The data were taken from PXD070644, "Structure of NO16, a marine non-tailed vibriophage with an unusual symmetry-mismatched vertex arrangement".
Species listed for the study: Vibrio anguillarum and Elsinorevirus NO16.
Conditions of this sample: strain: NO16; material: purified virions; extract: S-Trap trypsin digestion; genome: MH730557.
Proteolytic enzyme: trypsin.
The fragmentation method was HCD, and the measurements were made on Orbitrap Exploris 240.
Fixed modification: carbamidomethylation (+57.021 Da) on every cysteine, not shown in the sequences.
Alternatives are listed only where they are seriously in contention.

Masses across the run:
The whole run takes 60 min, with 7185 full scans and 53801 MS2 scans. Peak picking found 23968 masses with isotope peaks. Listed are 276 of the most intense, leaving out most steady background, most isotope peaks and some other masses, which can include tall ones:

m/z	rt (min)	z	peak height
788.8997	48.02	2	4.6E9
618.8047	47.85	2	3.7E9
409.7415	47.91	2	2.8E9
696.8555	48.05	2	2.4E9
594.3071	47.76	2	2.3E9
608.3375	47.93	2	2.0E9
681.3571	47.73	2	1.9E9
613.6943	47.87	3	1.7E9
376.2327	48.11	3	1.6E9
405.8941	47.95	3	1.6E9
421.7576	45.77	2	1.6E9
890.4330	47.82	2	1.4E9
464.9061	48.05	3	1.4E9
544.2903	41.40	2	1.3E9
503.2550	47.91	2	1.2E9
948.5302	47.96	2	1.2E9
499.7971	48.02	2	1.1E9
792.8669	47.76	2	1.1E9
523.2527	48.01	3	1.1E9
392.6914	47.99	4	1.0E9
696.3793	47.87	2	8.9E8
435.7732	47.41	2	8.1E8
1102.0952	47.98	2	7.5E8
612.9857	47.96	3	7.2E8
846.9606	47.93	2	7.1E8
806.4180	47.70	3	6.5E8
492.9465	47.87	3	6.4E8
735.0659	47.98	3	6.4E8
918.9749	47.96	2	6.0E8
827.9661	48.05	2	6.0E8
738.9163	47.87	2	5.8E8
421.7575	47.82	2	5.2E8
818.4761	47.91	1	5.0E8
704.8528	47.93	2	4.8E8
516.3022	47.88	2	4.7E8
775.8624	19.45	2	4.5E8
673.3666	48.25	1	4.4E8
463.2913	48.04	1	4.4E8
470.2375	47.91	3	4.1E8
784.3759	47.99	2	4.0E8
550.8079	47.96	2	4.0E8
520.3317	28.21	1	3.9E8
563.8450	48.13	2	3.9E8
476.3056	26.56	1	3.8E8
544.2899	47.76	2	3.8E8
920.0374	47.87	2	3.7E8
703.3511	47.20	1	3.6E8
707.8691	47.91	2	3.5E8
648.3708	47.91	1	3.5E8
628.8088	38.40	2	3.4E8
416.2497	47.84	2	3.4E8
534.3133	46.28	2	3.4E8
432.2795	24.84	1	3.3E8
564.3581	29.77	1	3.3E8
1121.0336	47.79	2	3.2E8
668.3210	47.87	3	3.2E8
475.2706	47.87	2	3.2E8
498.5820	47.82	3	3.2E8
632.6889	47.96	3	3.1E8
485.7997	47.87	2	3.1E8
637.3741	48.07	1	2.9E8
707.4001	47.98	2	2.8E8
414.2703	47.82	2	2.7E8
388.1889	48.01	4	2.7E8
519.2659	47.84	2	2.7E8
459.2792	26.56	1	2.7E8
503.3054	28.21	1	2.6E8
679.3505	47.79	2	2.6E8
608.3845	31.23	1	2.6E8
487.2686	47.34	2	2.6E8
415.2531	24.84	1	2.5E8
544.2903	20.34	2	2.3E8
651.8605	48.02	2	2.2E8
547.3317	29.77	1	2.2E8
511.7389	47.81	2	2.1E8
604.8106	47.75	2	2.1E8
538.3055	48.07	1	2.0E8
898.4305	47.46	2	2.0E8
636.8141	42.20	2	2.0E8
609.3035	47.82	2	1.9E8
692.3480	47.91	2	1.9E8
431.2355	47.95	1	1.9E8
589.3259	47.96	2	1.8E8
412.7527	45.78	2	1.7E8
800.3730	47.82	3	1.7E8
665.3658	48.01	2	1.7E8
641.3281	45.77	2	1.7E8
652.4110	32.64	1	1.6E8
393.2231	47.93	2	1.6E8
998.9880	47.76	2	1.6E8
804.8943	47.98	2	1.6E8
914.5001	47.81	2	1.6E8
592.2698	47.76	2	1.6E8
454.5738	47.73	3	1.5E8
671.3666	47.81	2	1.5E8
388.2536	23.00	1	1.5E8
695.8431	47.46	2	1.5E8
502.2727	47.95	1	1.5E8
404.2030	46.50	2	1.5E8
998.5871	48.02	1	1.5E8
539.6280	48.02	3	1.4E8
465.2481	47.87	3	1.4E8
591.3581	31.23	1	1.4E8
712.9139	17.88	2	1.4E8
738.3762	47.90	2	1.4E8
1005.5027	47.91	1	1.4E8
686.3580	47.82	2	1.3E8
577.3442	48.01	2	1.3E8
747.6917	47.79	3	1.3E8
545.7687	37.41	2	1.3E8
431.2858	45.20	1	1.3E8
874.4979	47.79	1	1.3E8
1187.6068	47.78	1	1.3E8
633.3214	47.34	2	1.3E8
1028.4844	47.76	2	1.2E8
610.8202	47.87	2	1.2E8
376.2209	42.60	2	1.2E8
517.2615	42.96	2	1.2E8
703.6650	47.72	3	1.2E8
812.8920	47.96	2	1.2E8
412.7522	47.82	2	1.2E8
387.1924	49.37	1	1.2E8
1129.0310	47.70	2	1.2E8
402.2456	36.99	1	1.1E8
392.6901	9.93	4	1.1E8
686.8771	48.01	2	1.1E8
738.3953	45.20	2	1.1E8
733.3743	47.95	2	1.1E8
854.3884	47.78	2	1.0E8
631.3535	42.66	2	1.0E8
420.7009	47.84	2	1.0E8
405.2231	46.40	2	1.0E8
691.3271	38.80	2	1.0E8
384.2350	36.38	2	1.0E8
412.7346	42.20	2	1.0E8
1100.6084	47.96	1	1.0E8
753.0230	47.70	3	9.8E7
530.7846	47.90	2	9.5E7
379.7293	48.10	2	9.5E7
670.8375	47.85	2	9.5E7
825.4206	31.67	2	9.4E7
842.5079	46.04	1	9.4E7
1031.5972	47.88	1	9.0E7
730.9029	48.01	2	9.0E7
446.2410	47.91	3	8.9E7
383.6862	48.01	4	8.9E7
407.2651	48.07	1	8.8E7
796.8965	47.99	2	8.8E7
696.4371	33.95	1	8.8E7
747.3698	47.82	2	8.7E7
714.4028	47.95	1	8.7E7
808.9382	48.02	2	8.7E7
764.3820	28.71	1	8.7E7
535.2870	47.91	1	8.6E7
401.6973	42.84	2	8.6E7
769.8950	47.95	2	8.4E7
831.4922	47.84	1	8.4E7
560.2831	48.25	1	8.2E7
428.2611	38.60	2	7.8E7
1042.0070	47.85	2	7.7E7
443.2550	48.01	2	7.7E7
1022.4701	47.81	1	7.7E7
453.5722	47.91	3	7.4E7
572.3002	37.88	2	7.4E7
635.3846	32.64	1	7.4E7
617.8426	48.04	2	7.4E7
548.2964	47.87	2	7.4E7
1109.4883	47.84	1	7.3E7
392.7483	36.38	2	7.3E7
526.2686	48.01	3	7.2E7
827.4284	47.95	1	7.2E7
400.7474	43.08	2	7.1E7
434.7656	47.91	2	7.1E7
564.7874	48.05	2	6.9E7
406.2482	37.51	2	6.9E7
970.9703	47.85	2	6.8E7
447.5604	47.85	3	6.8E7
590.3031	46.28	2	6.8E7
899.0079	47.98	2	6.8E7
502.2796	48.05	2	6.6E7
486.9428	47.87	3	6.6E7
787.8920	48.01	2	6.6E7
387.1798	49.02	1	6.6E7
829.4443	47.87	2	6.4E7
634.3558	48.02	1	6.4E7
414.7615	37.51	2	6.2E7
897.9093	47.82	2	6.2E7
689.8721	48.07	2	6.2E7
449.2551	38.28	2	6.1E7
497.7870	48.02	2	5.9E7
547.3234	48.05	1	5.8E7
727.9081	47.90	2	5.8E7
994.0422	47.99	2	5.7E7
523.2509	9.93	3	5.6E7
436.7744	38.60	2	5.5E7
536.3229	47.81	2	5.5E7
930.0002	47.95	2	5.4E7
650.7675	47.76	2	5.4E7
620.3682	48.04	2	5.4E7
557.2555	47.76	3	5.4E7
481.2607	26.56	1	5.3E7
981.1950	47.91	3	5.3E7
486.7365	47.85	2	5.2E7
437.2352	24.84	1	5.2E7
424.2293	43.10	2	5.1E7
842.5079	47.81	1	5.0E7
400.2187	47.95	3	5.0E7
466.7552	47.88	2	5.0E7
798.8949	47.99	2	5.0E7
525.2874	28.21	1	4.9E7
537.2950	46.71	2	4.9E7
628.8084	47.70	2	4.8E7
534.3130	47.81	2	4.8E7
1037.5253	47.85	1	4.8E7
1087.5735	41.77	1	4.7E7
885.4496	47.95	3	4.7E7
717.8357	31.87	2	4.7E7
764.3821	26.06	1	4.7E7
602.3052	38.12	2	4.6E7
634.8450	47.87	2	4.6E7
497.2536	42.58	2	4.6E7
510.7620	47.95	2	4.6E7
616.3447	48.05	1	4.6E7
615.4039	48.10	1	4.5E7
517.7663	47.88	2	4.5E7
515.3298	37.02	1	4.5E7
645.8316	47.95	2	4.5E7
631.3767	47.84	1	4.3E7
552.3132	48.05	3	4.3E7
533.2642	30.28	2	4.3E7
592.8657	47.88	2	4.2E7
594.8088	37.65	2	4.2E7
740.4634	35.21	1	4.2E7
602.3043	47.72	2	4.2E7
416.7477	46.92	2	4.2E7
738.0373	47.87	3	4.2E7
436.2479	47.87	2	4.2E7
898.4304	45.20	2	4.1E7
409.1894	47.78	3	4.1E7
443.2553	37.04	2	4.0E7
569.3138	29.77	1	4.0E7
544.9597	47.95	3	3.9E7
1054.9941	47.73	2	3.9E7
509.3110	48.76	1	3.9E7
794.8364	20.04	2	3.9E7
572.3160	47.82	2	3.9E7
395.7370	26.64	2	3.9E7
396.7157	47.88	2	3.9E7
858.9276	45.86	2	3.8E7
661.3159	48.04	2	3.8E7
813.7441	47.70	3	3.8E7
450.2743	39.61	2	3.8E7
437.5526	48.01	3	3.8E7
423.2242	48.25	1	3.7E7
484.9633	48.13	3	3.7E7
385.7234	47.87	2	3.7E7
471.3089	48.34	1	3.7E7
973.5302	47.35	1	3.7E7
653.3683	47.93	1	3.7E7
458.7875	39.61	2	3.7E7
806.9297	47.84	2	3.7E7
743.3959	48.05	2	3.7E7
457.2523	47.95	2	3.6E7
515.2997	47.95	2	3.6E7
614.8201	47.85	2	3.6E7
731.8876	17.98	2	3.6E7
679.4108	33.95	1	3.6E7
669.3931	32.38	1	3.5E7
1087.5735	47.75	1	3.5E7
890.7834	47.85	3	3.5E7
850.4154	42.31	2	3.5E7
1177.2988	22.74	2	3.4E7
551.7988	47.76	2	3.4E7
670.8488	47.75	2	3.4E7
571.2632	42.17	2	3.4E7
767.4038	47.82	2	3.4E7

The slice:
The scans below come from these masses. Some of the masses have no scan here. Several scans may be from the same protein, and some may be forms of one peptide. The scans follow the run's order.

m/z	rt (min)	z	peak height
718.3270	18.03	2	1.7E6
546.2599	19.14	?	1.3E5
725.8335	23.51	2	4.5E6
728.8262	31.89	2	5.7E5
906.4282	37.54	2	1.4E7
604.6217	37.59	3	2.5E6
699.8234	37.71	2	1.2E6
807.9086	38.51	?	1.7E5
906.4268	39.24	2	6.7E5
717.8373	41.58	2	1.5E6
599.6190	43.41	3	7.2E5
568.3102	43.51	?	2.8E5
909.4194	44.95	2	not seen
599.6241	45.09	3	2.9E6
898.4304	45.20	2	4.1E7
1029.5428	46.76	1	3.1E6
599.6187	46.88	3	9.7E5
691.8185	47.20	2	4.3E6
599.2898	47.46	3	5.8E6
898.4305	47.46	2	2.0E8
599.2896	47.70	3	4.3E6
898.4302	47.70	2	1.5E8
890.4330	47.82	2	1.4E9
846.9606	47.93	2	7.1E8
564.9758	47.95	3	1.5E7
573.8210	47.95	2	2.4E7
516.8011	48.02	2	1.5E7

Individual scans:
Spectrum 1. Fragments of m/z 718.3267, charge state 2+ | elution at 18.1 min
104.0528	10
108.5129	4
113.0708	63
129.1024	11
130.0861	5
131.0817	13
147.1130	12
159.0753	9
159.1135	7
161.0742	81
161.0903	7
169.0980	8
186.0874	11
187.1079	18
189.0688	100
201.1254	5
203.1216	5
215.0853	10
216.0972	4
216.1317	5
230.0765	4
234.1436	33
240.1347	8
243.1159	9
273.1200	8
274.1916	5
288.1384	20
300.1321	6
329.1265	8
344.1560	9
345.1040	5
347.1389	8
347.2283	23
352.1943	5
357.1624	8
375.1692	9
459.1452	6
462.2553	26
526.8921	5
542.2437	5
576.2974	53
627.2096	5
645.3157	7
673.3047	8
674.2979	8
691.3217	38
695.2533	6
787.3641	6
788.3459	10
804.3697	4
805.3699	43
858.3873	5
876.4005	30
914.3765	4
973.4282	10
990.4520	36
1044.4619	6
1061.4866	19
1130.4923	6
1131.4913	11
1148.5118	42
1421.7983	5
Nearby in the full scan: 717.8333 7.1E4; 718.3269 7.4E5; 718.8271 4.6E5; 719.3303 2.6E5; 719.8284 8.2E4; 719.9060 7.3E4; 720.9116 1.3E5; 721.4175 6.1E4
Proposed sequence: GMVSANANN(deam)NDLSK
Confidence: 80%
Competing matches: GMVSANANNN(deam)DLSK (confidence 15%)
From: Chemotaxis protein (EAY07_15835, A0ABD4KSX3)
Explained peaks for the leading candidate: 147.11 y1; 234.14 y2; 347.23 y3; 462.26 y4; 576.30 y5; 691.32 y6; 805.37 y7; 876.40 y8; 990.45 y9; 1061.49 y10; 1148.51 y11; 189.07 b2; 288.14 b3; 375.17 b4; 129.10 y1-H2O; 130.09 y1-NH3; 216.13 y2-H2O; 673.30 y6-H2O; 674.30 y6-NH3; 787.36 y7-H2O; 788.35 y7-NH3; 858.39 y8-H2O; 973.43 y9-NH3; 1044.46 y10-NH3; 1130.49 y11-H2O; 1131.49 y11-NH3; 357.16 b4-H2O; 542.24 b6-H2O; 161.07 a2; 131.08 internal-SA-CO; 159.08 internal-SA; 159.11 internal-VS-CO; 169.10 internal-VS-H2O; 186.09 internal-AN; 187.11 internal-VS; 230.08 internal-NN(deam); 273.12 internal-SAN; 300.13 internal-NAN; 344.16 internal-SANA; 345.10 internal-N(deam)ND; 459.15 internal-NN(deam)ND; 104.05 imm. M

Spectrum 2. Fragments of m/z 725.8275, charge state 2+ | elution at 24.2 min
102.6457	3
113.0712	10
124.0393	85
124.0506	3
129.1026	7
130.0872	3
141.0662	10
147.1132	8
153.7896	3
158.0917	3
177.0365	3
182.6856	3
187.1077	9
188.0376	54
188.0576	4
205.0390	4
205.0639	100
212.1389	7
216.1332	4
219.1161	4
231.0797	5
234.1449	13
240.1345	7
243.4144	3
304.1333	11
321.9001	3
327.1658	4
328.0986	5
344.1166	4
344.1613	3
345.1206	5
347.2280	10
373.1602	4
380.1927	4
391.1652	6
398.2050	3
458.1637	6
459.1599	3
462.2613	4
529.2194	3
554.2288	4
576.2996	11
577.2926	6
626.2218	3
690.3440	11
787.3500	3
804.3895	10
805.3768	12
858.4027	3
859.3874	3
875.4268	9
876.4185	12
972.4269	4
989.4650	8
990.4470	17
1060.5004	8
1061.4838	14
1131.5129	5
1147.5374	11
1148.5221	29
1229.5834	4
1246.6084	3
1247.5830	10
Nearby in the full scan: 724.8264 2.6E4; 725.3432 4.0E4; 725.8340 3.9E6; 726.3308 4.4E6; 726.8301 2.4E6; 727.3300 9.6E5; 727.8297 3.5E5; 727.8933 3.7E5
Proposed sequence: GM(ox)VSANANNNDLSK
Confidence: 90%
From: Chemotaxis protein (EAY07_15835, A0ABD4KSX3)
Explained peaks: 147.11 y1; 234.14 y2; 347.23 y3; 462.26 y4; 576.30 y5; 690.34 y6; 804.39 y7; 875.43 y8; 989.47 y9; 1060.50 y10; 1147.54 y11; 1246.61 y12; 205.06 b2; 304.13 b3; 391.17 b4; 129.10 y1-H2O; 130.09 y1-NH3; 216.13 y2-H2O; 787.35 y7-NH3; 858.40 y8-NH3; 972.43 y9-NH3; 1229.58 y12-NH3; 141.07 b2-CH4SO; 240.13 b3-CH4SO; 327.17 b4-CH4SO; 373.16 b4-H2O; 398.21 b5-CH4SO; 458.16 internal-NNND

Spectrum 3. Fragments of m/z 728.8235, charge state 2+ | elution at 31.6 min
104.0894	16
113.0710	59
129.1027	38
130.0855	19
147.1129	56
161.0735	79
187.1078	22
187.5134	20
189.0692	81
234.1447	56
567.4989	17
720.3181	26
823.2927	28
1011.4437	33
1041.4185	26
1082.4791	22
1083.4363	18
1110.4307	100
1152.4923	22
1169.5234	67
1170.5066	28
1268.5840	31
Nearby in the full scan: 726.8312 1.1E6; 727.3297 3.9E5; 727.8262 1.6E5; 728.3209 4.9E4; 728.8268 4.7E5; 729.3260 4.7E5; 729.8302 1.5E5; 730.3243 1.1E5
Proposed sequence: GMVSANANNNDLSK with a sodium ion in place of a proton (+21.982 Da) (unlocalised)
Confidence: 90%
From: Chemotaxis protein (EAY07_15835, A0ABD4KSX3)
Explained peaks: 147.11 y1; 234.14 y2; 1011.44 y9; 1082.48 y10; 1169.52 y11; 1268.58 y12; 189.07 b2; 1110.43 b11; 129.10 y1-H2O; 130.09 y1-NH3; 1152.49 y11-NH3; 161.07 a2; 720.32 p-NH3++; 187.11 internal-VS

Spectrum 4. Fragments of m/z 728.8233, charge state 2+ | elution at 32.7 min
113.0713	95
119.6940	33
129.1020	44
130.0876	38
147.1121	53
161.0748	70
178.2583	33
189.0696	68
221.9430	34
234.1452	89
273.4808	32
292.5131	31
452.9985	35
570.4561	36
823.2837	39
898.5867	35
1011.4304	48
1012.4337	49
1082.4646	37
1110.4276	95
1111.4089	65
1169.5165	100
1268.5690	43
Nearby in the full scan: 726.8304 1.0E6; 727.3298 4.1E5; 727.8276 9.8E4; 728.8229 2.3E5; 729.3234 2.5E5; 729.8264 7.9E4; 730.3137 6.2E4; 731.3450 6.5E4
The same precursor as scan 3. Recurring here: that scan's b2, b11, y1, y2, y9, y10, y11 and y12.
Proposed sequence: GMVSANANNNDLSK, carrying a sodium ion in place of a proton (+21.982 Da) at an undetermined site
Confidence: 90%
From: Chemotaxis protein (EAY07_15835, A0ABD4KSX3)
Explained peaks: 147.11 y1; 234.15 y2; 1011.43 y9; 1082.46 y10; 1169.52 y11; 1268.57 y12; 189.07 b2; 1110.43 b11; 129.10 y1-H2O; 130.09 y1-NH3; 161.07 a2; 1012.43 y9 isotope

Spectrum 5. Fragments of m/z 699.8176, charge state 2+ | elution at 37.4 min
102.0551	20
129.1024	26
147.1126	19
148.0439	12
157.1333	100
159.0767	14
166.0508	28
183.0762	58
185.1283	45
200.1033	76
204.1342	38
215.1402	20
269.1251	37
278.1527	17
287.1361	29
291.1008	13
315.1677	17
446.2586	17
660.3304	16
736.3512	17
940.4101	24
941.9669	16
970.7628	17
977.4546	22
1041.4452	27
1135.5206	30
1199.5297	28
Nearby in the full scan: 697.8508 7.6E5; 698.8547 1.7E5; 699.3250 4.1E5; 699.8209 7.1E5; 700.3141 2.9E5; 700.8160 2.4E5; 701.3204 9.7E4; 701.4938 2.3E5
Proposed sequence: AQSATTDAM(ox)DIMK
Confidence: 95%
From: Chemotaxis protein (EAY07_15835, A0ABD4KSX3)
Explained peaks: 147.11 y1; 278.15 y2; 940.41 y8; 1041.45 y9; 1199.53 y11; 200.10 b2; 287.14 b3; 129.10 y1-H2O; 977.45 y9-CH4SO; 1135.52 y11-CH4SO; 183.08 b2-NH3; 269.13 b3-H2O; 159.08 internal-SA

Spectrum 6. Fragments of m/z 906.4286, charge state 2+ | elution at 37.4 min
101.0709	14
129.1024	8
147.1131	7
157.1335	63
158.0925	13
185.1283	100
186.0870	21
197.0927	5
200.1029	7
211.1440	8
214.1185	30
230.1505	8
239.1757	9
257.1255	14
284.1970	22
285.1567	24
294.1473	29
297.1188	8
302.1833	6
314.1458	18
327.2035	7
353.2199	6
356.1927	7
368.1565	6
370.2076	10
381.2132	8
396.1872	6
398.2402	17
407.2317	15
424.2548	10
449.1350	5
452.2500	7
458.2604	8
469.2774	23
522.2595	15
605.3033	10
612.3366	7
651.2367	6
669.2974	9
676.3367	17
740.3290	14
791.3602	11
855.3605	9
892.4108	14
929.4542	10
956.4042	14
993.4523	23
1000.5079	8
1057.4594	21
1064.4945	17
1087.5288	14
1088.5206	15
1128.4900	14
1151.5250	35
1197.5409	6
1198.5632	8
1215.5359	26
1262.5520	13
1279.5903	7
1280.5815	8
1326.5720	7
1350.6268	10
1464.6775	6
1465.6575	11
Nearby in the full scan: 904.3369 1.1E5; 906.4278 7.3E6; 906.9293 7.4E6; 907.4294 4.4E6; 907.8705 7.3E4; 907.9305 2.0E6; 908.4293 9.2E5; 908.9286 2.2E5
Proposed sequence: ALVNAQSATTDAM(ox)DIM(ox)K
Confidence: 99%
From: Chemotaxis protein (EAY07_15835, A0ABD4KSX3)
Explained peaks: 147.11 y1; 294.15 y2; 407.23 y3; 522.26 y4; 669.30 y5; 740.33 y6; 855.36 y7; 956.40 y8; 1057.46 y9; 1128.49 y10; 1215.54 y11; 185.13 b2; 284.20 b3; 398.24 b4; 469.28 b5; 129.10 y1-H2O; 230.15 y2-CH4SO; 458.26 y4-CH4SO; 676.34 y6-CH4SO; 791.36 y7-CH4SO; 892.41 y8-CH4SO; 993.45 y9-CH4SO; 1064.49 y10-CH4SO; 1151.53 y11-CH4SO; 1279.59 y12-CH4SO; 1350.63 y13-CH4SO; 381.21 b4-NH3; 452.25 b5-NH3; 157.13 a2; 158.09 internal-NA-CO; 186.09 internal-NA; 200.10 internal-AQ; 214.12 internal-VN; 285.16 internal-VNA; 314.15 internal-NAQ; 327.20 internal-LVN; 449.14 internal-DAM(ox)D; 101.07 imm. Q

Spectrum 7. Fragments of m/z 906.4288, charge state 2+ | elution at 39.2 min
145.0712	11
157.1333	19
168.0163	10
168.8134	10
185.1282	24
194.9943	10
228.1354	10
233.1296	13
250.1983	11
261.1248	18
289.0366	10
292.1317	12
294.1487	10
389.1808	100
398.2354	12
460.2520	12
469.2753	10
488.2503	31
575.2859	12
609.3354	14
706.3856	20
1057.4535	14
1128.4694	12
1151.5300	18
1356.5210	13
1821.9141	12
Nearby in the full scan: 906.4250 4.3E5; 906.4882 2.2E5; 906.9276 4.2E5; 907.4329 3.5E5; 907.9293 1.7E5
Same precursor as scan 6, but 2 min later. Shared peaks include that scan's b2, b4, b5, y2, y9 and y10.
Proposed sequence: ALVNAQSATTDAM(ox)DIM(ox)K
Confidence: 90%
From: Chemotaxis protein (EAY07_15835, A0ABD4KSX3)
Explained peaks: 294.15 y2; 1057.45 y9; 1128.47 y10; 185.13 b2; 398.24 b4; 469.28 b5; 157.13 a2

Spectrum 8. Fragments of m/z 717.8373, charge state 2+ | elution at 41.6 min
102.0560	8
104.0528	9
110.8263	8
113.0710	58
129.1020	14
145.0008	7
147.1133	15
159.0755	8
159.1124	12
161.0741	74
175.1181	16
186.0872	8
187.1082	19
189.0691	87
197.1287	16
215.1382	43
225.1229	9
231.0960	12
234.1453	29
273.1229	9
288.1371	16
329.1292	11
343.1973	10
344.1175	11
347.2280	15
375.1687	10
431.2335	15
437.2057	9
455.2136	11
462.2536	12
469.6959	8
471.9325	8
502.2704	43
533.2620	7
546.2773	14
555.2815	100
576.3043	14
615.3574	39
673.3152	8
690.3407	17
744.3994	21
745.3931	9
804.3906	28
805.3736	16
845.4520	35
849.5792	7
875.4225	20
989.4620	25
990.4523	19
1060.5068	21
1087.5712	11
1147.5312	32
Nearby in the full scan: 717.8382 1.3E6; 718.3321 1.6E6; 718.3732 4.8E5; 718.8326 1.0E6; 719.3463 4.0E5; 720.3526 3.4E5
Relative to scan 2, this peptide measures about 15.98 Da lighter. Shared peaks include that scan's y4, y5, y6, y7, y8, y9, y10 and y11.
Proposed sequence: GMVSANANNNDLSK
Confidence: 99%
From: Chemotaxis protein (EAY07_15835, A0ABD4KSX3)
Explained peaks: 147.11 y1; 234.15 y2; 347.23 y3; 462.25 y4; 576.30 y5; 690.34 y6; 804.39 y7; 875.42 y8; 989.46 y9; 1060.51 y10; 1147.53 y11; 189.07 b2; 288.14 b3; 375.17 b4; 129.10 y1-H2O; 673.32 y6-NH3; 161.07 a2; 344.12 internal-NND; 104.05 imm. M

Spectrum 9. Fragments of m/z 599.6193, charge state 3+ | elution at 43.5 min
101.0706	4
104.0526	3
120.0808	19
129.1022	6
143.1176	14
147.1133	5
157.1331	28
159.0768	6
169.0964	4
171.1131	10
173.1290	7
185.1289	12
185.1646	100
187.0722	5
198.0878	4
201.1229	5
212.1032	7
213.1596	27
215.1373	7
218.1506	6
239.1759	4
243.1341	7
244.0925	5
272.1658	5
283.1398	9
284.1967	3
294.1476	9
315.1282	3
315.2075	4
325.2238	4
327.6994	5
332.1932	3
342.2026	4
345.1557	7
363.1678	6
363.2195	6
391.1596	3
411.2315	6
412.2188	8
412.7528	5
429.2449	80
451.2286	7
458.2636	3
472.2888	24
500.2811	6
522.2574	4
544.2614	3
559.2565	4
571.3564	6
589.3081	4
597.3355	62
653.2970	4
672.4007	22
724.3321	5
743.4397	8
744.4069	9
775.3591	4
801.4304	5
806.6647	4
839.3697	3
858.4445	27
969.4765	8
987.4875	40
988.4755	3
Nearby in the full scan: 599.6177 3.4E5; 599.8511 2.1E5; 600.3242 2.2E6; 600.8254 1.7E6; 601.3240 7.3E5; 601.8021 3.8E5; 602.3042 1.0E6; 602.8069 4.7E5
Compared with scan 6, this peptide measures about 15.01 Da lighter. Recurring here: that scan's b2, b3, y1, y2 and y4.
Proposed sequence: ALVN(deam)AQSATTDAMDIM(ox)K
Confidence: 65%
Competing matches: ALVNAQ(deam)SATTDAMDIM(ox)K (confidence 20%); ALVNAQSATTDAMDIM(ox)K at M+1 (confidence 5%)
From: Chemotaxis protein (EAY07_15835, A0ABD4KSX3)
Explained peaks for the leading candidate: 147.11 y1; 294.15 y2; 522.26 y4; 653.30 y5; 724.33 y6; 839.37 y7; 185.13 b2; 284.20 b3; 129.10 y1-H2O; 458.26 y4-CH4SO; 775.36 y7-CH4SO; 157.13 a2; 101.07 imm. Q; 104.05 imm. M

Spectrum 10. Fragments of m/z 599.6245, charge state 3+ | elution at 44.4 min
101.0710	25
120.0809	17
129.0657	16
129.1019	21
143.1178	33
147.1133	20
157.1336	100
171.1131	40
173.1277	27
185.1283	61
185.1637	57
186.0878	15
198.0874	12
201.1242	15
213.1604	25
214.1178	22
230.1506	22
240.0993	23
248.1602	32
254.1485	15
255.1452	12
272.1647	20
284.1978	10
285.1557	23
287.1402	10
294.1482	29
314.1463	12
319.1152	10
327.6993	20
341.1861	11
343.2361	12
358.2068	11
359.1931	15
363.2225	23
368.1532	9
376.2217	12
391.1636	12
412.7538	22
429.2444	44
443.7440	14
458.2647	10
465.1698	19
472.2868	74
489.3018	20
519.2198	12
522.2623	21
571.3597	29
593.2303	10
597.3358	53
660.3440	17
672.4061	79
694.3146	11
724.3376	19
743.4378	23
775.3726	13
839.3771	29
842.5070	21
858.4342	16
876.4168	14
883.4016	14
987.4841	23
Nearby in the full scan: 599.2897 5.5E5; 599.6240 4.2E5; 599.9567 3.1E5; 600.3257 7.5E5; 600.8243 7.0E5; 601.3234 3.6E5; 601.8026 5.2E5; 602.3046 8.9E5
Proposed sequence: ALVNAQSATTDAMDIM(ox)K at M+1
Confidence: 98%
From: Chemotaxis protein (EAY07_15835, A0ABD4KSX3)
Explained peaks: 147.11 y1; 294.15 y2; 522.26 y4; 724.34 y6; 839.38 y7; 185.13 b2; 284.20 b3; 597.34 b6; 129.10 y1-H2O; 230.15 y2-CH4SO; 343.24 y3-CH4SO; 458.26 y4-CH4SO; 660.34 y6-CH4SO; 775.37 y7-CH4SO; 876.42 y8-CH4SO; 157.13 a2; 285.16 internal-VNA; 314.15 internal-NAQ; 101.07 imm. Q

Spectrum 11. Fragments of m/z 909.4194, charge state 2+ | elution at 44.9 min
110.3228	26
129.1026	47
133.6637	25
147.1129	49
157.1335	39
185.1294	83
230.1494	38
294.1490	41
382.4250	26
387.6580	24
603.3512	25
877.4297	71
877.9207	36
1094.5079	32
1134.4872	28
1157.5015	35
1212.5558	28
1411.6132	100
Proposed sequence: ALVNAQSATTDAMDIM(ox)K + a sodium ion in place of a proton (+21.982 Da) (site open)
Confidence: 25%
Competing matches: ALVNAQSATTDAM(ox)DIMK with a sodium ion in place of a proton (+21.982 Da) (unlocalised) (confidence 15%)
From: Chemotaxis protein (EAY07_15835, A0ABD4KSX3), if the peptide is right
Explained peaks for the leading candidate: 147.11 y1; 294.15 y2; 1134.49 y10; 185.13 b2; 1094.51 b11; 1411.61 b14; 129.10 y1-H2O; 230.15 y2-CH4SO; 157.13 a2; 877.43 p-CH4SO++

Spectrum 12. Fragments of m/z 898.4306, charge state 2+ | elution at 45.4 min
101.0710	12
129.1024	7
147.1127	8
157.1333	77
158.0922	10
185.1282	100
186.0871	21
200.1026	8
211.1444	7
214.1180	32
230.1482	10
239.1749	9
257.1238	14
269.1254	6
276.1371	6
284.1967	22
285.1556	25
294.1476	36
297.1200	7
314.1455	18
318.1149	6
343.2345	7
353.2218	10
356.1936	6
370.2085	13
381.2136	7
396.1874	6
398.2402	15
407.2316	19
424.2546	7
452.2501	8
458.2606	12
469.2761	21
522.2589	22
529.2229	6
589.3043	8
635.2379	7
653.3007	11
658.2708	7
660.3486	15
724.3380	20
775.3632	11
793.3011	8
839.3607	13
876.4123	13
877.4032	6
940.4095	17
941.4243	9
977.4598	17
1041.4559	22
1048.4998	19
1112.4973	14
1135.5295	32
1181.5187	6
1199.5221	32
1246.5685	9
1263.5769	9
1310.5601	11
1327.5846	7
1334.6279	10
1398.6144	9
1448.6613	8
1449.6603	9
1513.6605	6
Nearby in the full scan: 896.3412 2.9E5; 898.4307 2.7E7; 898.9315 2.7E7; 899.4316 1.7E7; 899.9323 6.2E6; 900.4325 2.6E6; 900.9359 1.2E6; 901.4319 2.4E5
Relative to scan 6, this peptide measures about 16.00 Da lighter. Shared peaks include scan 6's b2, b3, b4, b5, y1, y2, y3 and y4. Shifted by that mass: that scan's y5 to 653.30, y6 to 724.34, y7 to 839.36, y8 to 940.41, y9 to 1041.46.
Proposed sequence: ALVNAQSATTDAMDIM(ox)K
Confidence: 99%
From: Chemotaxis protein (EAY07_15835, A0ABD4KSX3)
Explained peaks: 147.11 y1; 294.15 y2; 407.23 y3; 522.26 y4; 653.30 y5; 724.34 y6; 839.36 y7; 940.41 y8; 1041.46 y9; 1112.50 y10; 1199.52 y11; 1327.58 y12; 1398.61 y13; 185.13 b2; 284.20 b3; 398.24 b4; 469.28 b5; 129.10 y1-H2O; 230.15 y2-CH4SO; 276.14 y2-H2O; 343.23 y3-CH4SO; 458.26 y4-CH4SO; 589.30 y5-CH4SO; 775.36 y7-CH4SO; 876.41 y8-CH4SO; 977.46 y9-CH4SO; 1048.50 y10-CH4SO; 1135.53 y11-CH4SO; 1181.52 y11-H2O; 1310.56 y12-NH3; 1334.63 y13-CH4SO; 1448.66 y14-CH4SO; 381.21 b4-NH3; 452.25 b5-NH3; 157.13 a2; 158.09 internal-NA-CO; 186.09 internal-NA; 200.10 internal-AQ; 214.12 internal-VN; 285.16 internal-VNA; 314.15 internal-NAQ; 101.07 imm. Q; 1449.66 y14-CH4SO isotope

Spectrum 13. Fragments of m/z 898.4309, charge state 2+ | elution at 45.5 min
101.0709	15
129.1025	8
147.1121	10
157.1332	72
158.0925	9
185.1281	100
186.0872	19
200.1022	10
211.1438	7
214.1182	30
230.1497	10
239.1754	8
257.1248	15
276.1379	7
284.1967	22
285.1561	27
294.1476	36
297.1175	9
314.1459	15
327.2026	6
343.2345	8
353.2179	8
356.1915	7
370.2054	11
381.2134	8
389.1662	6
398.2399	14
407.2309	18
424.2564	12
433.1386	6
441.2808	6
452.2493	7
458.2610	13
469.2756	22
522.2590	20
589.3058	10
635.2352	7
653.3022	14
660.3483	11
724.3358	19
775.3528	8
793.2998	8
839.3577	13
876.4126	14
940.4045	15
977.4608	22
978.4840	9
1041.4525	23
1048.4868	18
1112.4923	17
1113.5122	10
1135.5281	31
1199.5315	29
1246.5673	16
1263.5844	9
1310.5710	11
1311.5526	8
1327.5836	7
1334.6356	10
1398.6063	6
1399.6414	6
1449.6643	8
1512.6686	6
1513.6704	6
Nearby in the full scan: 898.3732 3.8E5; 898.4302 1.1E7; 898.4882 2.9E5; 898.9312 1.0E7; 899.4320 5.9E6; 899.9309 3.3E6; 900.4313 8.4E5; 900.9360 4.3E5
The same precursor as scan 12 and at about the same time. Shared peaks include that scan's y6, y7, y8, y9, y10, y11, y12 and y13.
Proposed sequence: ALVNAQSATTDAMDIM(ox)K
Confidence: 99%
From: Chemotaxis protein (EAY07_15835, A0ABD4KSX3)
Explained peaks: 147.11 y1; 294.15 y2; 407.23 y3; 522.26 y4; 653.30 y5; 724.34 y6; 839.36 y7; 940.40 y8; 1041.45 y9; 1112.49 y10; 1199.53 y11; 1327.58 y12; 1398.61 y13; 1512.67 y14; 185.13 b2; 284.20 b3; 398.24 b4; 469.28 b5; 129.10 y1-H2O; 230.15 y2-CH4SO; 276.14 y2-H2O; 343.23 y3-CH4SO; 458.26 y4-CH4SO; 876.41 y8-CH4SO; 977.46 y9-CH4SO; 1135.53 y11-CH4SO; 1263.58 y12-CH4SO; 1310.57 y12-NH3; 381.21 b4-NH3; 452.25 b5-NH3; 157.13 a2; 441.28 a5; 158.09 internal-NA-CO; 186.09 internal-NA; 200.10 internal-AQ; 214.12 internal-VN; 285.16 internal-VNA; 314.15 internal-NAQ; 327.20 internal-LVN; 389.17 internal-ATTD; 433.14 internal-DAMD; 101.07 imm. Q; 1513.67 y14 isotope

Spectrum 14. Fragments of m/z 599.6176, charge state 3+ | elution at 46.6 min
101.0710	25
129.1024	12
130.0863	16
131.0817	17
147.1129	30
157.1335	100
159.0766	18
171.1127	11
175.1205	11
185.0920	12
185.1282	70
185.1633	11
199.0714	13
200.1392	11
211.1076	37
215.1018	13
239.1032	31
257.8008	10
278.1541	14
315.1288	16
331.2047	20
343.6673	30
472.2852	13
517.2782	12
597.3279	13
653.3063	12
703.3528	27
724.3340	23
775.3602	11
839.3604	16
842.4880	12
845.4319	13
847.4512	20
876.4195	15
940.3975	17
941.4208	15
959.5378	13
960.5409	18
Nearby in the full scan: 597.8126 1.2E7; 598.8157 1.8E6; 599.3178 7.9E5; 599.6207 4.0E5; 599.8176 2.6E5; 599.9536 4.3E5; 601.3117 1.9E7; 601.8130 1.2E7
Compared with scan 13, this peptide measures about 0.98 Da heavier. Shared peaks include that scan's b2, y1, y5, y6, y7 and y8.
Proposed sequence: ALVN(deam)AQSATTDAM(ox)DIMK
Confidence: 70%
Competing matches: ALVNAQ(deam)SATTDAM(ox)DIMK (confidence 15%)
From: Chemotaxis protein (EAY07_15835, A0ABD4KSX3)
Explained peaks for the leading candidate: 147.11 y1; 278.15 y2; 653.31 y5; 724.33 y6; 839.36 y7; 940.40 y8; 185.13 b2; 129.10 y1-H2O; 130.09 y1-NH3; 775.36 y7-CH4SO; 157.13 a2; 315.13 internal-N(deam)AQ; 101.07 imm. Q

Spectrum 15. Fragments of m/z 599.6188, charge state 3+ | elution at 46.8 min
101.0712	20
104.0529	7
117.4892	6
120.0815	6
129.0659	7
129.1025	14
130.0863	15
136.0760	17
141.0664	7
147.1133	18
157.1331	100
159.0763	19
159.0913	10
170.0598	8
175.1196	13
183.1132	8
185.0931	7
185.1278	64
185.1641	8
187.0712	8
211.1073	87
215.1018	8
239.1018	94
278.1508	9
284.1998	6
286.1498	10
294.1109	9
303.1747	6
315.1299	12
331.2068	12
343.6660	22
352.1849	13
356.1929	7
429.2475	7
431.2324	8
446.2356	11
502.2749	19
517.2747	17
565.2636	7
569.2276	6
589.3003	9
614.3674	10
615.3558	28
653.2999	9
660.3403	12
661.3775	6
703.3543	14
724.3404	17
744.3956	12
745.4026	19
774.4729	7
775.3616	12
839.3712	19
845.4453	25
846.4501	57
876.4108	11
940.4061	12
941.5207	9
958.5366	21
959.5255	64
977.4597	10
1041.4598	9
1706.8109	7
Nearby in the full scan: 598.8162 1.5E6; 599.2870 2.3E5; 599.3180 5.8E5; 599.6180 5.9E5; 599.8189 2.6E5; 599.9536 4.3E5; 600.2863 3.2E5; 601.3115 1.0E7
Compared with scan 13, this peptide measures about 0.99 Da heavier. Shared peaks include that scan's b2, b3, y1, y5, y6, y7, y8 and y9.
Proposed sequence: ALVN(deam)AQSATTDAM(ox)DIMK
Confidence: 70%
Competing matches: ALVNAQ(deam)SATTDAM(ox)DIMK (confidence 20%)
From: Chemotaxis protein (EAY07_15835, A0ABD4KSX3)
Explained peaks for the leading candidate: 147.11 y1; 278.15 y2; 653.30 y5; 724.34 y6; 839.37 y7; 940.41 y8; 1041.46 y9; 185.13 b2; 284.20 b3; 129.10 y1-H2O; 130.09 y1-NH3; 589.30 y5-CH4SO; 660.34 y6-CH4SO; 775.36 y7-CH4SO; 876.41 y8-CH4SO; 977.46 y9-CH4SO; 157.13 a2; 315.13 internal-N(deam)AQ; 101.07 imm. Q; 104.05 imm. M

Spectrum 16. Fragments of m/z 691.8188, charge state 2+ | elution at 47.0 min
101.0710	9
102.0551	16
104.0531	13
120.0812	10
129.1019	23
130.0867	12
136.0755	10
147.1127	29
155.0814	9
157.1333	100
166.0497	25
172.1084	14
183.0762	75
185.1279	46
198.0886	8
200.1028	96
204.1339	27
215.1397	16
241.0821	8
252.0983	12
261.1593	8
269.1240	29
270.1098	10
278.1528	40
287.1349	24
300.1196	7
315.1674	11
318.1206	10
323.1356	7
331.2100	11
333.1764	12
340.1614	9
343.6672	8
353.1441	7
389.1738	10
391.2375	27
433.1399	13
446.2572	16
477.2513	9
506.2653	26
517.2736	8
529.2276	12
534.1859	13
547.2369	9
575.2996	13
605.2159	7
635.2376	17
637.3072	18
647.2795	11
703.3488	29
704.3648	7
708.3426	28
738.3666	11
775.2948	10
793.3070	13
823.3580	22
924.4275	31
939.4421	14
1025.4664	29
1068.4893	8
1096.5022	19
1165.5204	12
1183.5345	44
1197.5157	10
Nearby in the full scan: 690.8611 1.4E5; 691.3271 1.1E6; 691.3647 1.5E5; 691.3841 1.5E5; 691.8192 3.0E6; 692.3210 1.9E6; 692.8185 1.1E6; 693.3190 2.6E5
Relative to scan 5, this peptide measures about 16.00 Da lighter. Shared peaks include that scan's b2, b3, y1 and y2. Shifted by that mass: that scan's y9 to 1025.47, y11 to 1183.53.
Proposed sequence: AQSATTDAMDIMK
Confidence: 99%
From: Chemotaxis protein (EAY07_15835, A0ABD4KSX3)
Explained peaks: 147.11 y1; 278.15 y2; 391.24 y3; 506.27 y4; 637.31 y5; 708.34 y6; 1025.47 y9; 1096.50 y10; 1183.53 y11; 200.10 b2; 287.13 b3; 129.10 y1-H2O; 130.09 y1-NH3; 1165.52 y11-H2O; 183.08 b2-NH3; 269.12 b3-H2O; 270.11 b3-NH3; 340.16 b4-H2O; 172.11 a2; 433.14 internal-DAMD; 101.07 imm. Q; 104.05 imm. M

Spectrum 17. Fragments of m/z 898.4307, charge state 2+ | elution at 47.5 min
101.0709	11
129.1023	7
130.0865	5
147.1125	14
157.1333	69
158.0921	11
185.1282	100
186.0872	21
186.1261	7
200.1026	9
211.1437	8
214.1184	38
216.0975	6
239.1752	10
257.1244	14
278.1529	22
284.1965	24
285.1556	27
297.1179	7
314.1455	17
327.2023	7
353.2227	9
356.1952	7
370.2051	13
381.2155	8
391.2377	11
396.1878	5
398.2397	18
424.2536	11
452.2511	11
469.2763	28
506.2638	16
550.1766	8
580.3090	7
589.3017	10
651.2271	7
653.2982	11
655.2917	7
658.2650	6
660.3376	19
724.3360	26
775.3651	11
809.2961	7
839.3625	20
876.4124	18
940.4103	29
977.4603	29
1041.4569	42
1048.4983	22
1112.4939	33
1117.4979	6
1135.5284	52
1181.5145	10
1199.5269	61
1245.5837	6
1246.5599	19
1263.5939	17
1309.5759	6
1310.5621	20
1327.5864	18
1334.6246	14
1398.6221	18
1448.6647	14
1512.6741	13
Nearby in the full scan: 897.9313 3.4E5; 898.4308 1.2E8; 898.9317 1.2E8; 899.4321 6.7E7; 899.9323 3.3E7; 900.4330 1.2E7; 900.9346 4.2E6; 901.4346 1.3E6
Same precursor as scan 12, but 2 min later. A modification may sit on another residue here, which would move the fragments between the two sites. Shared peaks include that scan's y6, y7, y8, y9, y10, y11, y12 and y13.
Proposed sequence: ALVNAQSATTDAM(ox)DIMK
Confidence: 99%
From: Chemotaxis protein (EAY07_15835, A0ABD4KSX3)
Explained peaks: 147.11 y1; 278.15 y2; 391.24 y3; 506.26 y4; 653.30 y5; 724.34 y6; 839.36 y7; 940.41 y8; 1041.46 y9; 1112.49 y10; 1199.53 y11; 1327.59 y12; 1398.62 y13; 1512.67 y14; 185.13 b2; 284.20 b3; 398.24 b4; 469.28 b5; 129.10 y1-H2O; 130.09 y1-NH3; 589.30 y5-CH4SO; 660.34 y6-CH4SO; 775.37 y7-CH4SO; 876.41 y8-CH4SO; 977.46 y9-CH4SO; 1048.50 y10-CH4SO; 1135.53 y11-CH4SO; 1181.51 y11-H2O; 1263.59 y12-CH4SO; 1309.58 y12-H2O; 1310.56 y12-NH3; 655.29 y12-H2O++; 1334.62 y13-CH4SO; 1448.66 y14-CH4SO; 381.22 b4-NH3; 452.25 b5-NH3; 580.31 b6-NH3; 157.13 a2; 158.09 internal-NA-CO; 186.09 internal-NA; 200.10 internal-AQ; 214.12 internal-VN; 216.10 internal-QS; 285.16 internal-VNA; 314.15 internal-NAQ; 327.20 internal-LVN; 101.07 imm. Q

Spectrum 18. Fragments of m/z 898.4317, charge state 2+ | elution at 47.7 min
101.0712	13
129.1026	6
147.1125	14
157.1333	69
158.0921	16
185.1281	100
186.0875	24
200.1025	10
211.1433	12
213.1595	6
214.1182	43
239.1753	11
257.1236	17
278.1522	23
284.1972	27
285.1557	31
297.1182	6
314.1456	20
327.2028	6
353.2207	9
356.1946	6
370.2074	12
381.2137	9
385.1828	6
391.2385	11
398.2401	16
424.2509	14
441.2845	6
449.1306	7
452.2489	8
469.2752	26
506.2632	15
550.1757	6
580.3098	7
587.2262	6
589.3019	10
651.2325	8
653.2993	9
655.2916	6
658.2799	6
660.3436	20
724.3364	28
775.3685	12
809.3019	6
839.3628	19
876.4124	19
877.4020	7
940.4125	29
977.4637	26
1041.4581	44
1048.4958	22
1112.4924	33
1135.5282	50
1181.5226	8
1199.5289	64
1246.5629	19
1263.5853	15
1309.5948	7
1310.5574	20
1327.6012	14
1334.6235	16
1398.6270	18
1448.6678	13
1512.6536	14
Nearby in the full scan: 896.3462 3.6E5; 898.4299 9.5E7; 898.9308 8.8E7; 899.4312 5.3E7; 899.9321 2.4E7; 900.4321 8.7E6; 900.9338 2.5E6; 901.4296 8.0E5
Same precursor as scan 13, but 2 min later. A modification may sit on another residue here, which would move the fragments between the two sites. Shared peaks include scan 13's y6, y7, y8, y9, y10, y11, y13 and y14.
Proposed sequence: ALVNAQSATTDAM(ox)DIMK
Confidence: 99%
From: Chemotaxis protein (EAY07_15835, A0ABD4KSX3)
Explained peaks: 147.11 y1; 278.15 y2; 391.24 y3; 506.26 y4; 653.30 y5; 724.34 y6; 839.36 y7; 940.41 y8; 1041.46 y9; 1112.49 y10; 1199.53 y11; 1398.63 y13; 1512.65 y14; 185.13 b2; 284.20 b3; 398.24 b4; 469.28 b5; 129.10 y1-H2O; 589.30 y5-CH4SO; 775.37 y7-CH4SO; 876.41 y8-CH4SO; 977.46 y9-CH4SO; 1048.50 y10-CH4SO; 1135.53 y11-CH4SO; 1181.52 y11-H2O; 1263.59 y12-CH4SO; 1310.56 y12-NH3; 655.29 y12-H2O++; 1334.62 y13-CH4SO; 1448.67 y14-CH4SO; 381.21 b4-NH3; 452.25 b5-NH3; 580.31 b6-NH3; 157.13 a2; 441.28 a5; 158.09 internal-NA-CO; 186.09 internal-NA; 200.10 internal-AQ; 213.16 internal-LV; 214.12 internal-VN; 285.16 internal-VNA; 314.15 internal-NAQ; 327.20 internal-LVN; 449.13 internal-DAM(ox)D; 101.07 imm. Q

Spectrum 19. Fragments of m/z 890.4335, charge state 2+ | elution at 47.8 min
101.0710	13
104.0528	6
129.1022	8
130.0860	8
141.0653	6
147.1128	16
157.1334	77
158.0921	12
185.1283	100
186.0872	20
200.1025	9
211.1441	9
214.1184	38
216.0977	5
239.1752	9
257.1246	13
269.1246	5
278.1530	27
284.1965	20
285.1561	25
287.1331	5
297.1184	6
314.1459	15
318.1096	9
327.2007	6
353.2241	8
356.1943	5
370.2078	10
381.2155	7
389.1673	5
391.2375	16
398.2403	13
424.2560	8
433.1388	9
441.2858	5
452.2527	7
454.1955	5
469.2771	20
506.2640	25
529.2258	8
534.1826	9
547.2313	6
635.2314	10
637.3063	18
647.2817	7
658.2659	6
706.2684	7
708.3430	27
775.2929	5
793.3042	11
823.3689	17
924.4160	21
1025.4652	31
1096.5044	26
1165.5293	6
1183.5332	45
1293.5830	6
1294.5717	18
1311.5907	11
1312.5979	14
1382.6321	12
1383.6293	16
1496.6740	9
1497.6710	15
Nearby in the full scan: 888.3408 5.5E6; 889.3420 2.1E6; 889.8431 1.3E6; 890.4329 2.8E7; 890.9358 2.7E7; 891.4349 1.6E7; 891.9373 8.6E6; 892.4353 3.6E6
Compared with scan 12, the neutral mass is about 15.99 Da lighter. Shared peaks include that scan's b2, b3, b4, b5 and y1. Shifted by that mass: that scan's y2 to 278.15, y3 to 391.24, y4 to 506.26, y5 to 637.31, y6 to 708.34.
Proposed sequence: ALVNAQSATTDAMDIMK
Confidence: 99%
From: Chemotaxis protein (EAY07_15835, A0ABD4KSX3)
Explained peaks: 147.11 y1; 278.15 y2; 391.24 y3; 506.26 y4; 637.31 y5; 708.34 y6; 823.37 y7; 924.42 y8; 1025.47 y9; 1096.50 y10; 1183.53 y11; 1311.59 y12; 1382.63 y13; 1496.67 y14; 185.13 b2; 284.20 b3; 398.24 b4; 469.28 b5; 129.10 y1-H2O; 130.09 y1-NH3; 454.20 y8-NH3++; 1165.53 y11-H2O; 1293.58 y12-H2O; 1294.57 y12-NH3; 381.22 b4-NH3; 452.25 b5-NH3; 157.13 a2; 158.09 internal-NA-CO; 186.09 internal-NA; 200.10 internal-AQ; 214.12 internal-VN; 216.10 internal-QS; 269.12 internal-AQS-H2O; 285.16 internal-VNA; 287.13 internal-AQS; 314.15 internal-NAQ; 318.11 internal-DAM; 327.20 internal-LVN; 389.17 internal-ATTD; 433.14 internal-DAMD; 101.07 imm. Q; 104.05 imm. M; 1312.60 y12 isotope; 1383.63 y13 isotope; 1497.67 y14 isotope

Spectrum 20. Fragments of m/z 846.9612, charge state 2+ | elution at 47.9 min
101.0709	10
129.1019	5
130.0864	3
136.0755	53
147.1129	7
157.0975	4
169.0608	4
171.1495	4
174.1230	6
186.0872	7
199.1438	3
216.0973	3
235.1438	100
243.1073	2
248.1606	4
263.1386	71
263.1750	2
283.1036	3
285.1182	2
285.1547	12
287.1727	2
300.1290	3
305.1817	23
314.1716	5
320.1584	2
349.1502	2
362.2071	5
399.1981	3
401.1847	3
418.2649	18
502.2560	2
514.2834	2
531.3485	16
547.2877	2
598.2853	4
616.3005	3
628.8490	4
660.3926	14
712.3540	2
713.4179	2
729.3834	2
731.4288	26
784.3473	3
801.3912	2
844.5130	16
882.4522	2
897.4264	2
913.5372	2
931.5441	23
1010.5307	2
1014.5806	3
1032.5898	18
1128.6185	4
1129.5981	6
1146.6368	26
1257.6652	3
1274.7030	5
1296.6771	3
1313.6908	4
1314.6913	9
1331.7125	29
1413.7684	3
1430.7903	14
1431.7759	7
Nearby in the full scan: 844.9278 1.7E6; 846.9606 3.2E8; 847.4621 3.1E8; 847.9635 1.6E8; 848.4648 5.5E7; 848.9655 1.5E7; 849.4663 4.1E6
Proposed sequence: YVVGQNTSLAELLGTK
Confidence: 99%
From: Chemotaxis protein (EAY07_15835, A0ABD4KSX3)
Explained peaks: 147.11 y1; 248.16 y2; 305.18 y3; 418.26 y4; 531.35 y5; 660.39 y6; 731.43 y7; 844.51 y8; 931.54 y9; 1032.59 y10; 1146.64 y11; 1274.70 y12; 1331.71 y13; 1430.79 y14; 263.14 b2; 362.21 b3; 547.29 b5; 129.10 y1-H2O; 130.09 y1-NH3; 287.17 y3-H2O; 713.42 y7-H2O; 913.54 y9-H2O; 1014.58 y10-H2O; 1128.62 y11-H2O; 1129.60 y11-NH3; 628.85 y12-H2O++; 1314.69 y13-NH3; 1413.77 y14-NH3; 235.14 a2; 157.10 internal-VG; 171.15 internal-VV-CO; 186.09 internal-GQ; 199.14 internal-VV; 216.10 internal-NT; 243.11 internal-QN; 285.15 internal-VGQ; 300.13 internal-GQN; 314.17 internal-LAE; 399.20 internal-VGQN; 101.07 imm. Q; 136.08 imm. Y

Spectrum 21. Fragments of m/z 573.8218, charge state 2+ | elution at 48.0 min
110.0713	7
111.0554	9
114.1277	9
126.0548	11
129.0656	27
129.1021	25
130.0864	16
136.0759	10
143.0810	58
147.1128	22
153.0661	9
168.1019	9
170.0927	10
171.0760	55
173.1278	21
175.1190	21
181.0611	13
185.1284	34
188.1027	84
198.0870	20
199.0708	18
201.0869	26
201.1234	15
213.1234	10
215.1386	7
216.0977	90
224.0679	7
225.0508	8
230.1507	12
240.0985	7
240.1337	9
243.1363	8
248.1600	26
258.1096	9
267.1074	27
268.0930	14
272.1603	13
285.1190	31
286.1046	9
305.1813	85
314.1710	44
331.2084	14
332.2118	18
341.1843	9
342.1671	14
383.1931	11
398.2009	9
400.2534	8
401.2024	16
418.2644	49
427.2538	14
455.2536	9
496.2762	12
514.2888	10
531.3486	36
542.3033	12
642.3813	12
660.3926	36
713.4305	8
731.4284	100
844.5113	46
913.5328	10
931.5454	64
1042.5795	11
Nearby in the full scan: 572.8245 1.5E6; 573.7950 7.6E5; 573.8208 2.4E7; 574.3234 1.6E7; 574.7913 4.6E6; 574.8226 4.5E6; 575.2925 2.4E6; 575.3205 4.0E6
Compared with scan 20, this peptide measures about 546.28 Da lighter. The two peak together, so the shorter may have broken off the longer in the ion source. Shared peaks include that scan's y2, y3, y4, y5, y6, y7, y8 and y9.
Proposed sequence: NTSLAELLGTK
Confidence: 99%
From: Chemotaxis protein (EAY07_15835, A0ABD4KSX3)
Explained peaks: 147.11 y1; 248.16 y2; 305.18 y3; 418.26 y4; 531.35 y5; 660.39 y6; 731.43 y7; 844.51 y8; 931.55 y9; 216.10 b2; 129.10 y1-H2O; 130.09 y1-NH3; 230.15 y2-H2O; 400.25 y4-H2O; 642.38 y6-H2O; 913.53 y9-H2O; 198.09 b2-H2O; 199.07 b2-NH3; 285.12 b3-H2O; 286.10 b3-NH3; 398.20 b4-H2O; 188.10 a2; 173.13 internal-SL-CO; 185.13 internal-LA; 201.09 internal-AE; 201.12 internal-SL; 272.16 internal-SLA; 314.17 internal-LAE; 401.20 internal-SLAE; 427.25 internal-LAEL

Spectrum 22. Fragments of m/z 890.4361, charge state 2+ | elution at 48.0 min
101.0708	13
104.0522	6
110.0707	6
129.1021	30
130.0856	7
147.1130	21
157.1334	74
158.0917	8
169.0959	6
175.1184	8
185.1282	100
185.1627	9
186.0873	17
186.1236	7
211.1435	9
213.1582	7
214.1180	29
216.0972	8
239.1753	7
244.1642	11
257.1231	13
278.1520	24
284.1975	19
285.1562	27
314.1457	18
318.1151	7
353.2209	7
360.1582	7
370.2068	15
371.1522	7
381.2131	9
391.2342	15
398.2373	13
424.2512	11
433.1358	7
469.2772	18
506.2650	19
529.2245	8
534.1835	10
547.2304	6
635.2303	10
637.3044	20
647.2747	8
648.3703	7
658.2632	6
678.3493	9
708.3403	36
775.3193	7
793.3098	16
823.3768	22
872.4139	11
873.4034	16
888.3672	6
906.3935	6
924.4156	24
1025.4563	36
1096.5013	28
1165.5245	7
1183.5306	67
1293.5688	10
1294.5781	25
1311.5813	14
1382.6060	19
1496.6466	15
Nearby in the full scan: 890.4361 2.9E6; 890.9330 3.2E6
The same precursor as scan 19 and at about the same time. Shared peaks include that scan's y7, y8, y9, y10, y11, y12, y13 and y14.
Proposed sequence: ALVNAQSATTDAMDIMK
Confidence: 99%
From: Chemotaxis protein (EAY07_15835, A0ABD4KSX3)
Explained peaks: 147.11 y1; 278.15 y2; 391.23 y3; 506.27 y4; 637.30 y5; 708.34 y6; 823.38 y7; 924.42 y8; 1025.46 y9; 1096.50 y10; 1183.53 y11; 1311.58 y12; 1382.61 y13; 1496.65 y14; 185.13 b2; 284.20 b3; 398.24 b4; 469.28 b5; 129.10 y1-H2O; 130.09 y1-NH3; 906.39 y8-H2O; 1165.52 y11-H2O; 1293.57 y12-H2O; 1294.58 y12-NH3; 381.21 b4-NH3; 157.13 a2; 158.09 internal-NA-CO; 185.16 internal-LV-CO; 186.09 internal-NA; 186.12 internal-VN-CO; 213.16 internal-LV; 214.12 internal-VN; 216.10 internal-QS; 285.16 internal-VNA; 314.15 internal-NAQ; 360.16 internal-MDI; 433.14 internal-DAMD; 101.07 imm. Q; 104.05 imm. M

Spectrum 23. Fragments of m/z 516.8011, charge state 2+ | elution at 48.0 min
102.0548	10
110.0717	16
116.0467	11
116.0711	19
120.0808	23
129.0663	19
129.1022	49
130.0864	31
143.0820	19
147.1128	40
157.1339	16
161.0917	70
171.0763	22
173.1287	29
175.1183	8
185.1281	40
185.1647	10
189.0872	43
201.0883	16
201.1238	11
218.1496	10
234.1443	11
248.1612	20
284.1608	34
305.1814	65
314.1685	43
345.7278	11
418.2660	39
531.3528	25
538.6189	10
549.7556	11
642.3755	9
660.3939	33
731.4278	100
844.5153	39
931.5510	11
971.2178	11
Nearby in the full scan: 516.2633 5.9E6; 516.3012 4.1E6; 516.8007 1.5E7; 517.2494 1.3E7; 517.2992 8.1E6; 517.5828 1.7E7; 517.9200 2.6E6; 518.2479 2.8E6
Compared with scan 21, the neutral mass is about 114.04 Da lighter. Recurring here: scan 21's y2, y3, y4, y5, y6, y7, y8 and y9.
Proposed sequence: TSLAELLGTK
Confidence: 99%
From: Chemotaxis protein (EAY07_15835, A0ABD4KSX3)
Explained peaks: 147.11 y1; 248.16 y2; 305.18 y3; 418.27 y4; 531.35 y5; 660.39 y6; 731.43 y7; 844.52 y8; 931.55 y9; 189.09 b2; 129.10 y1-H2O; 130.09 y1-NH3; 171.08 b2-H2O; 284.16 b3-H2O; 161.09 a2; 157.13 internal-LA-CO; 173.13 internal-SL-CO; 185.13 internal-LA; 201.09 internal-AE; 201.12 internal-SL; 102.05 imm. E

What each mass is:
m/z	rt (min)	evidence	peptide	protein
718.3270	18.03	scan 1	GMVSANANN(deam)NDLSK (site uncertain)	Chemotaxis protein (A0ABD4KSX3)
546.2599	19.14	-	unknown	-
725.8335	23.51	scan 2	GM(ox)VSANANNNDLSK	Chemotaxis protein (A0ABD4KSX3)
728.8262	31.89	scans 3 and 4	GMVSANANNNDLSK plus a sodium ion in place of a proton (+21.982 Da), site not determined	Chemotaxis protein (A0ABD4KSX3)
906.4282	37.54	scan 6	ALVNAQSATTDAM(ox)DIM(ox)K	Chemotaxis protein (A0ABD4KSX3)
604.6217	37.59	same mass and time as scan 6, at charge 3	ALVNAQSATTDAM(ox)DIM(ox)K	Chemotaxis protein (A0ABD4KSX3)
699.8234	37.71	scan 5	AQSATTDAM(ox)DIMK	Chemotaxis protein (A0ABD4KSX3)
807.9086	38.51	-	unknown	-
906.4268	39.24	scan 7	ALVNAQSATTDAM(ox)DIM(ox)K	Chemotaxis protein (A0ABD4KSX3)
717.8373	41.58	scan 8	GMVSANANNNDLSK	Chemotaxis protein (A0ABD4KSX3)
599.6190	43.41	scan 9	ALVN(deam)AQSATTDAMDIM(ox)K (uncertain)	Chemotaxis protein (A0ABD4KSX3)
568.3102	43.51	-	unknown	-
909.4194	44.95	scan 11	ALVNAQSATTDAMDIM(ox)K with a sodium ion in place of a proton (+21.982 Da) (unlocalised) (only a guess)	Chemotaxis protein (A0ABD4KSX3), if the peptide is right
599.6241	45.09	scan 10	ALVNAQSATTDAMDIM(ox)K at M+1	Chemotaxis protein (A0ABD4KSX3)
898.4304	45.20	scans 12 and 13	ALVNAQSATTDAMDIM(ox)K	Chemotaxis protein (A0ABD4KSX3)
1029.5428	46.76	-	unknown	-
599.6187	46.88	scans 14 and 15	ALVN(deam)AQSATTDAM(ox)DIMK (uncertain)	Chemotaxis protein (A0ABD4KSX3)
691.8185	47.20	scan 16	AQSATTDAMDIMK	Chemotaxis protein (A0ABD4KSX3)
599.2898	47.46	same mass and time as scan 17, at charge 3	ALVNAQSATTDAM(ox)DIMK	Chemotaxis protein (A0ABD4KSX3)
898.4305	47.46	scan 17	ALVNAQSATTDAM(ox)DIMK	Chemotaxis protein (A0ABD4KSX3)
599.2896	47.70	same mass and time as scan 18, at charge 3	ALVNAQSATTDAM(ox)DIMK	Chemotaxis protein (A0ABD4KSX3)
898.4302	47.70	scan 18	ALVNAQSATTDAM(ox)DIMK	Chemotaxis protein (A0ABD4KSX3)
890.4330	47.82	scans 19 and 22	ALVNAQSATTDAMDIMK	Chemotaxis protein (A0ABD4KSX3)
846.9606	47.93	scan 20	YVVGQNTSLAELLGTK	Chemotaxis protein (A0ABD4KSX3)
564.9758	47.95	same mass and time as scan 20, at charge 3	YVVGQNTSLAELLGTK	Chemotaxis protein (A0ABD4KSX3)
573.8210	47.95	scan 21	NTSLAELLGTK	Chemotaxis protein (A0ABD4KSX3)
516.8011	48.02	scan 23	TSLAELLGTK	Chemotaxis protein (A0ABD4KSX3)

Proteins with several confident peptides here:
- Scans 1, 2, 3, 4, 5, 6, 7, 8, 9, 10, 12, 13, 14, 15, 16, 17, 18, 19, 20, 21, 22 and 23: 6 peptides of Chemotaxis protein (EAY07_15835, A0ABD4KSX3). These scans cover residues 68-114 of its 149 residues. Scan 11 may belong here too.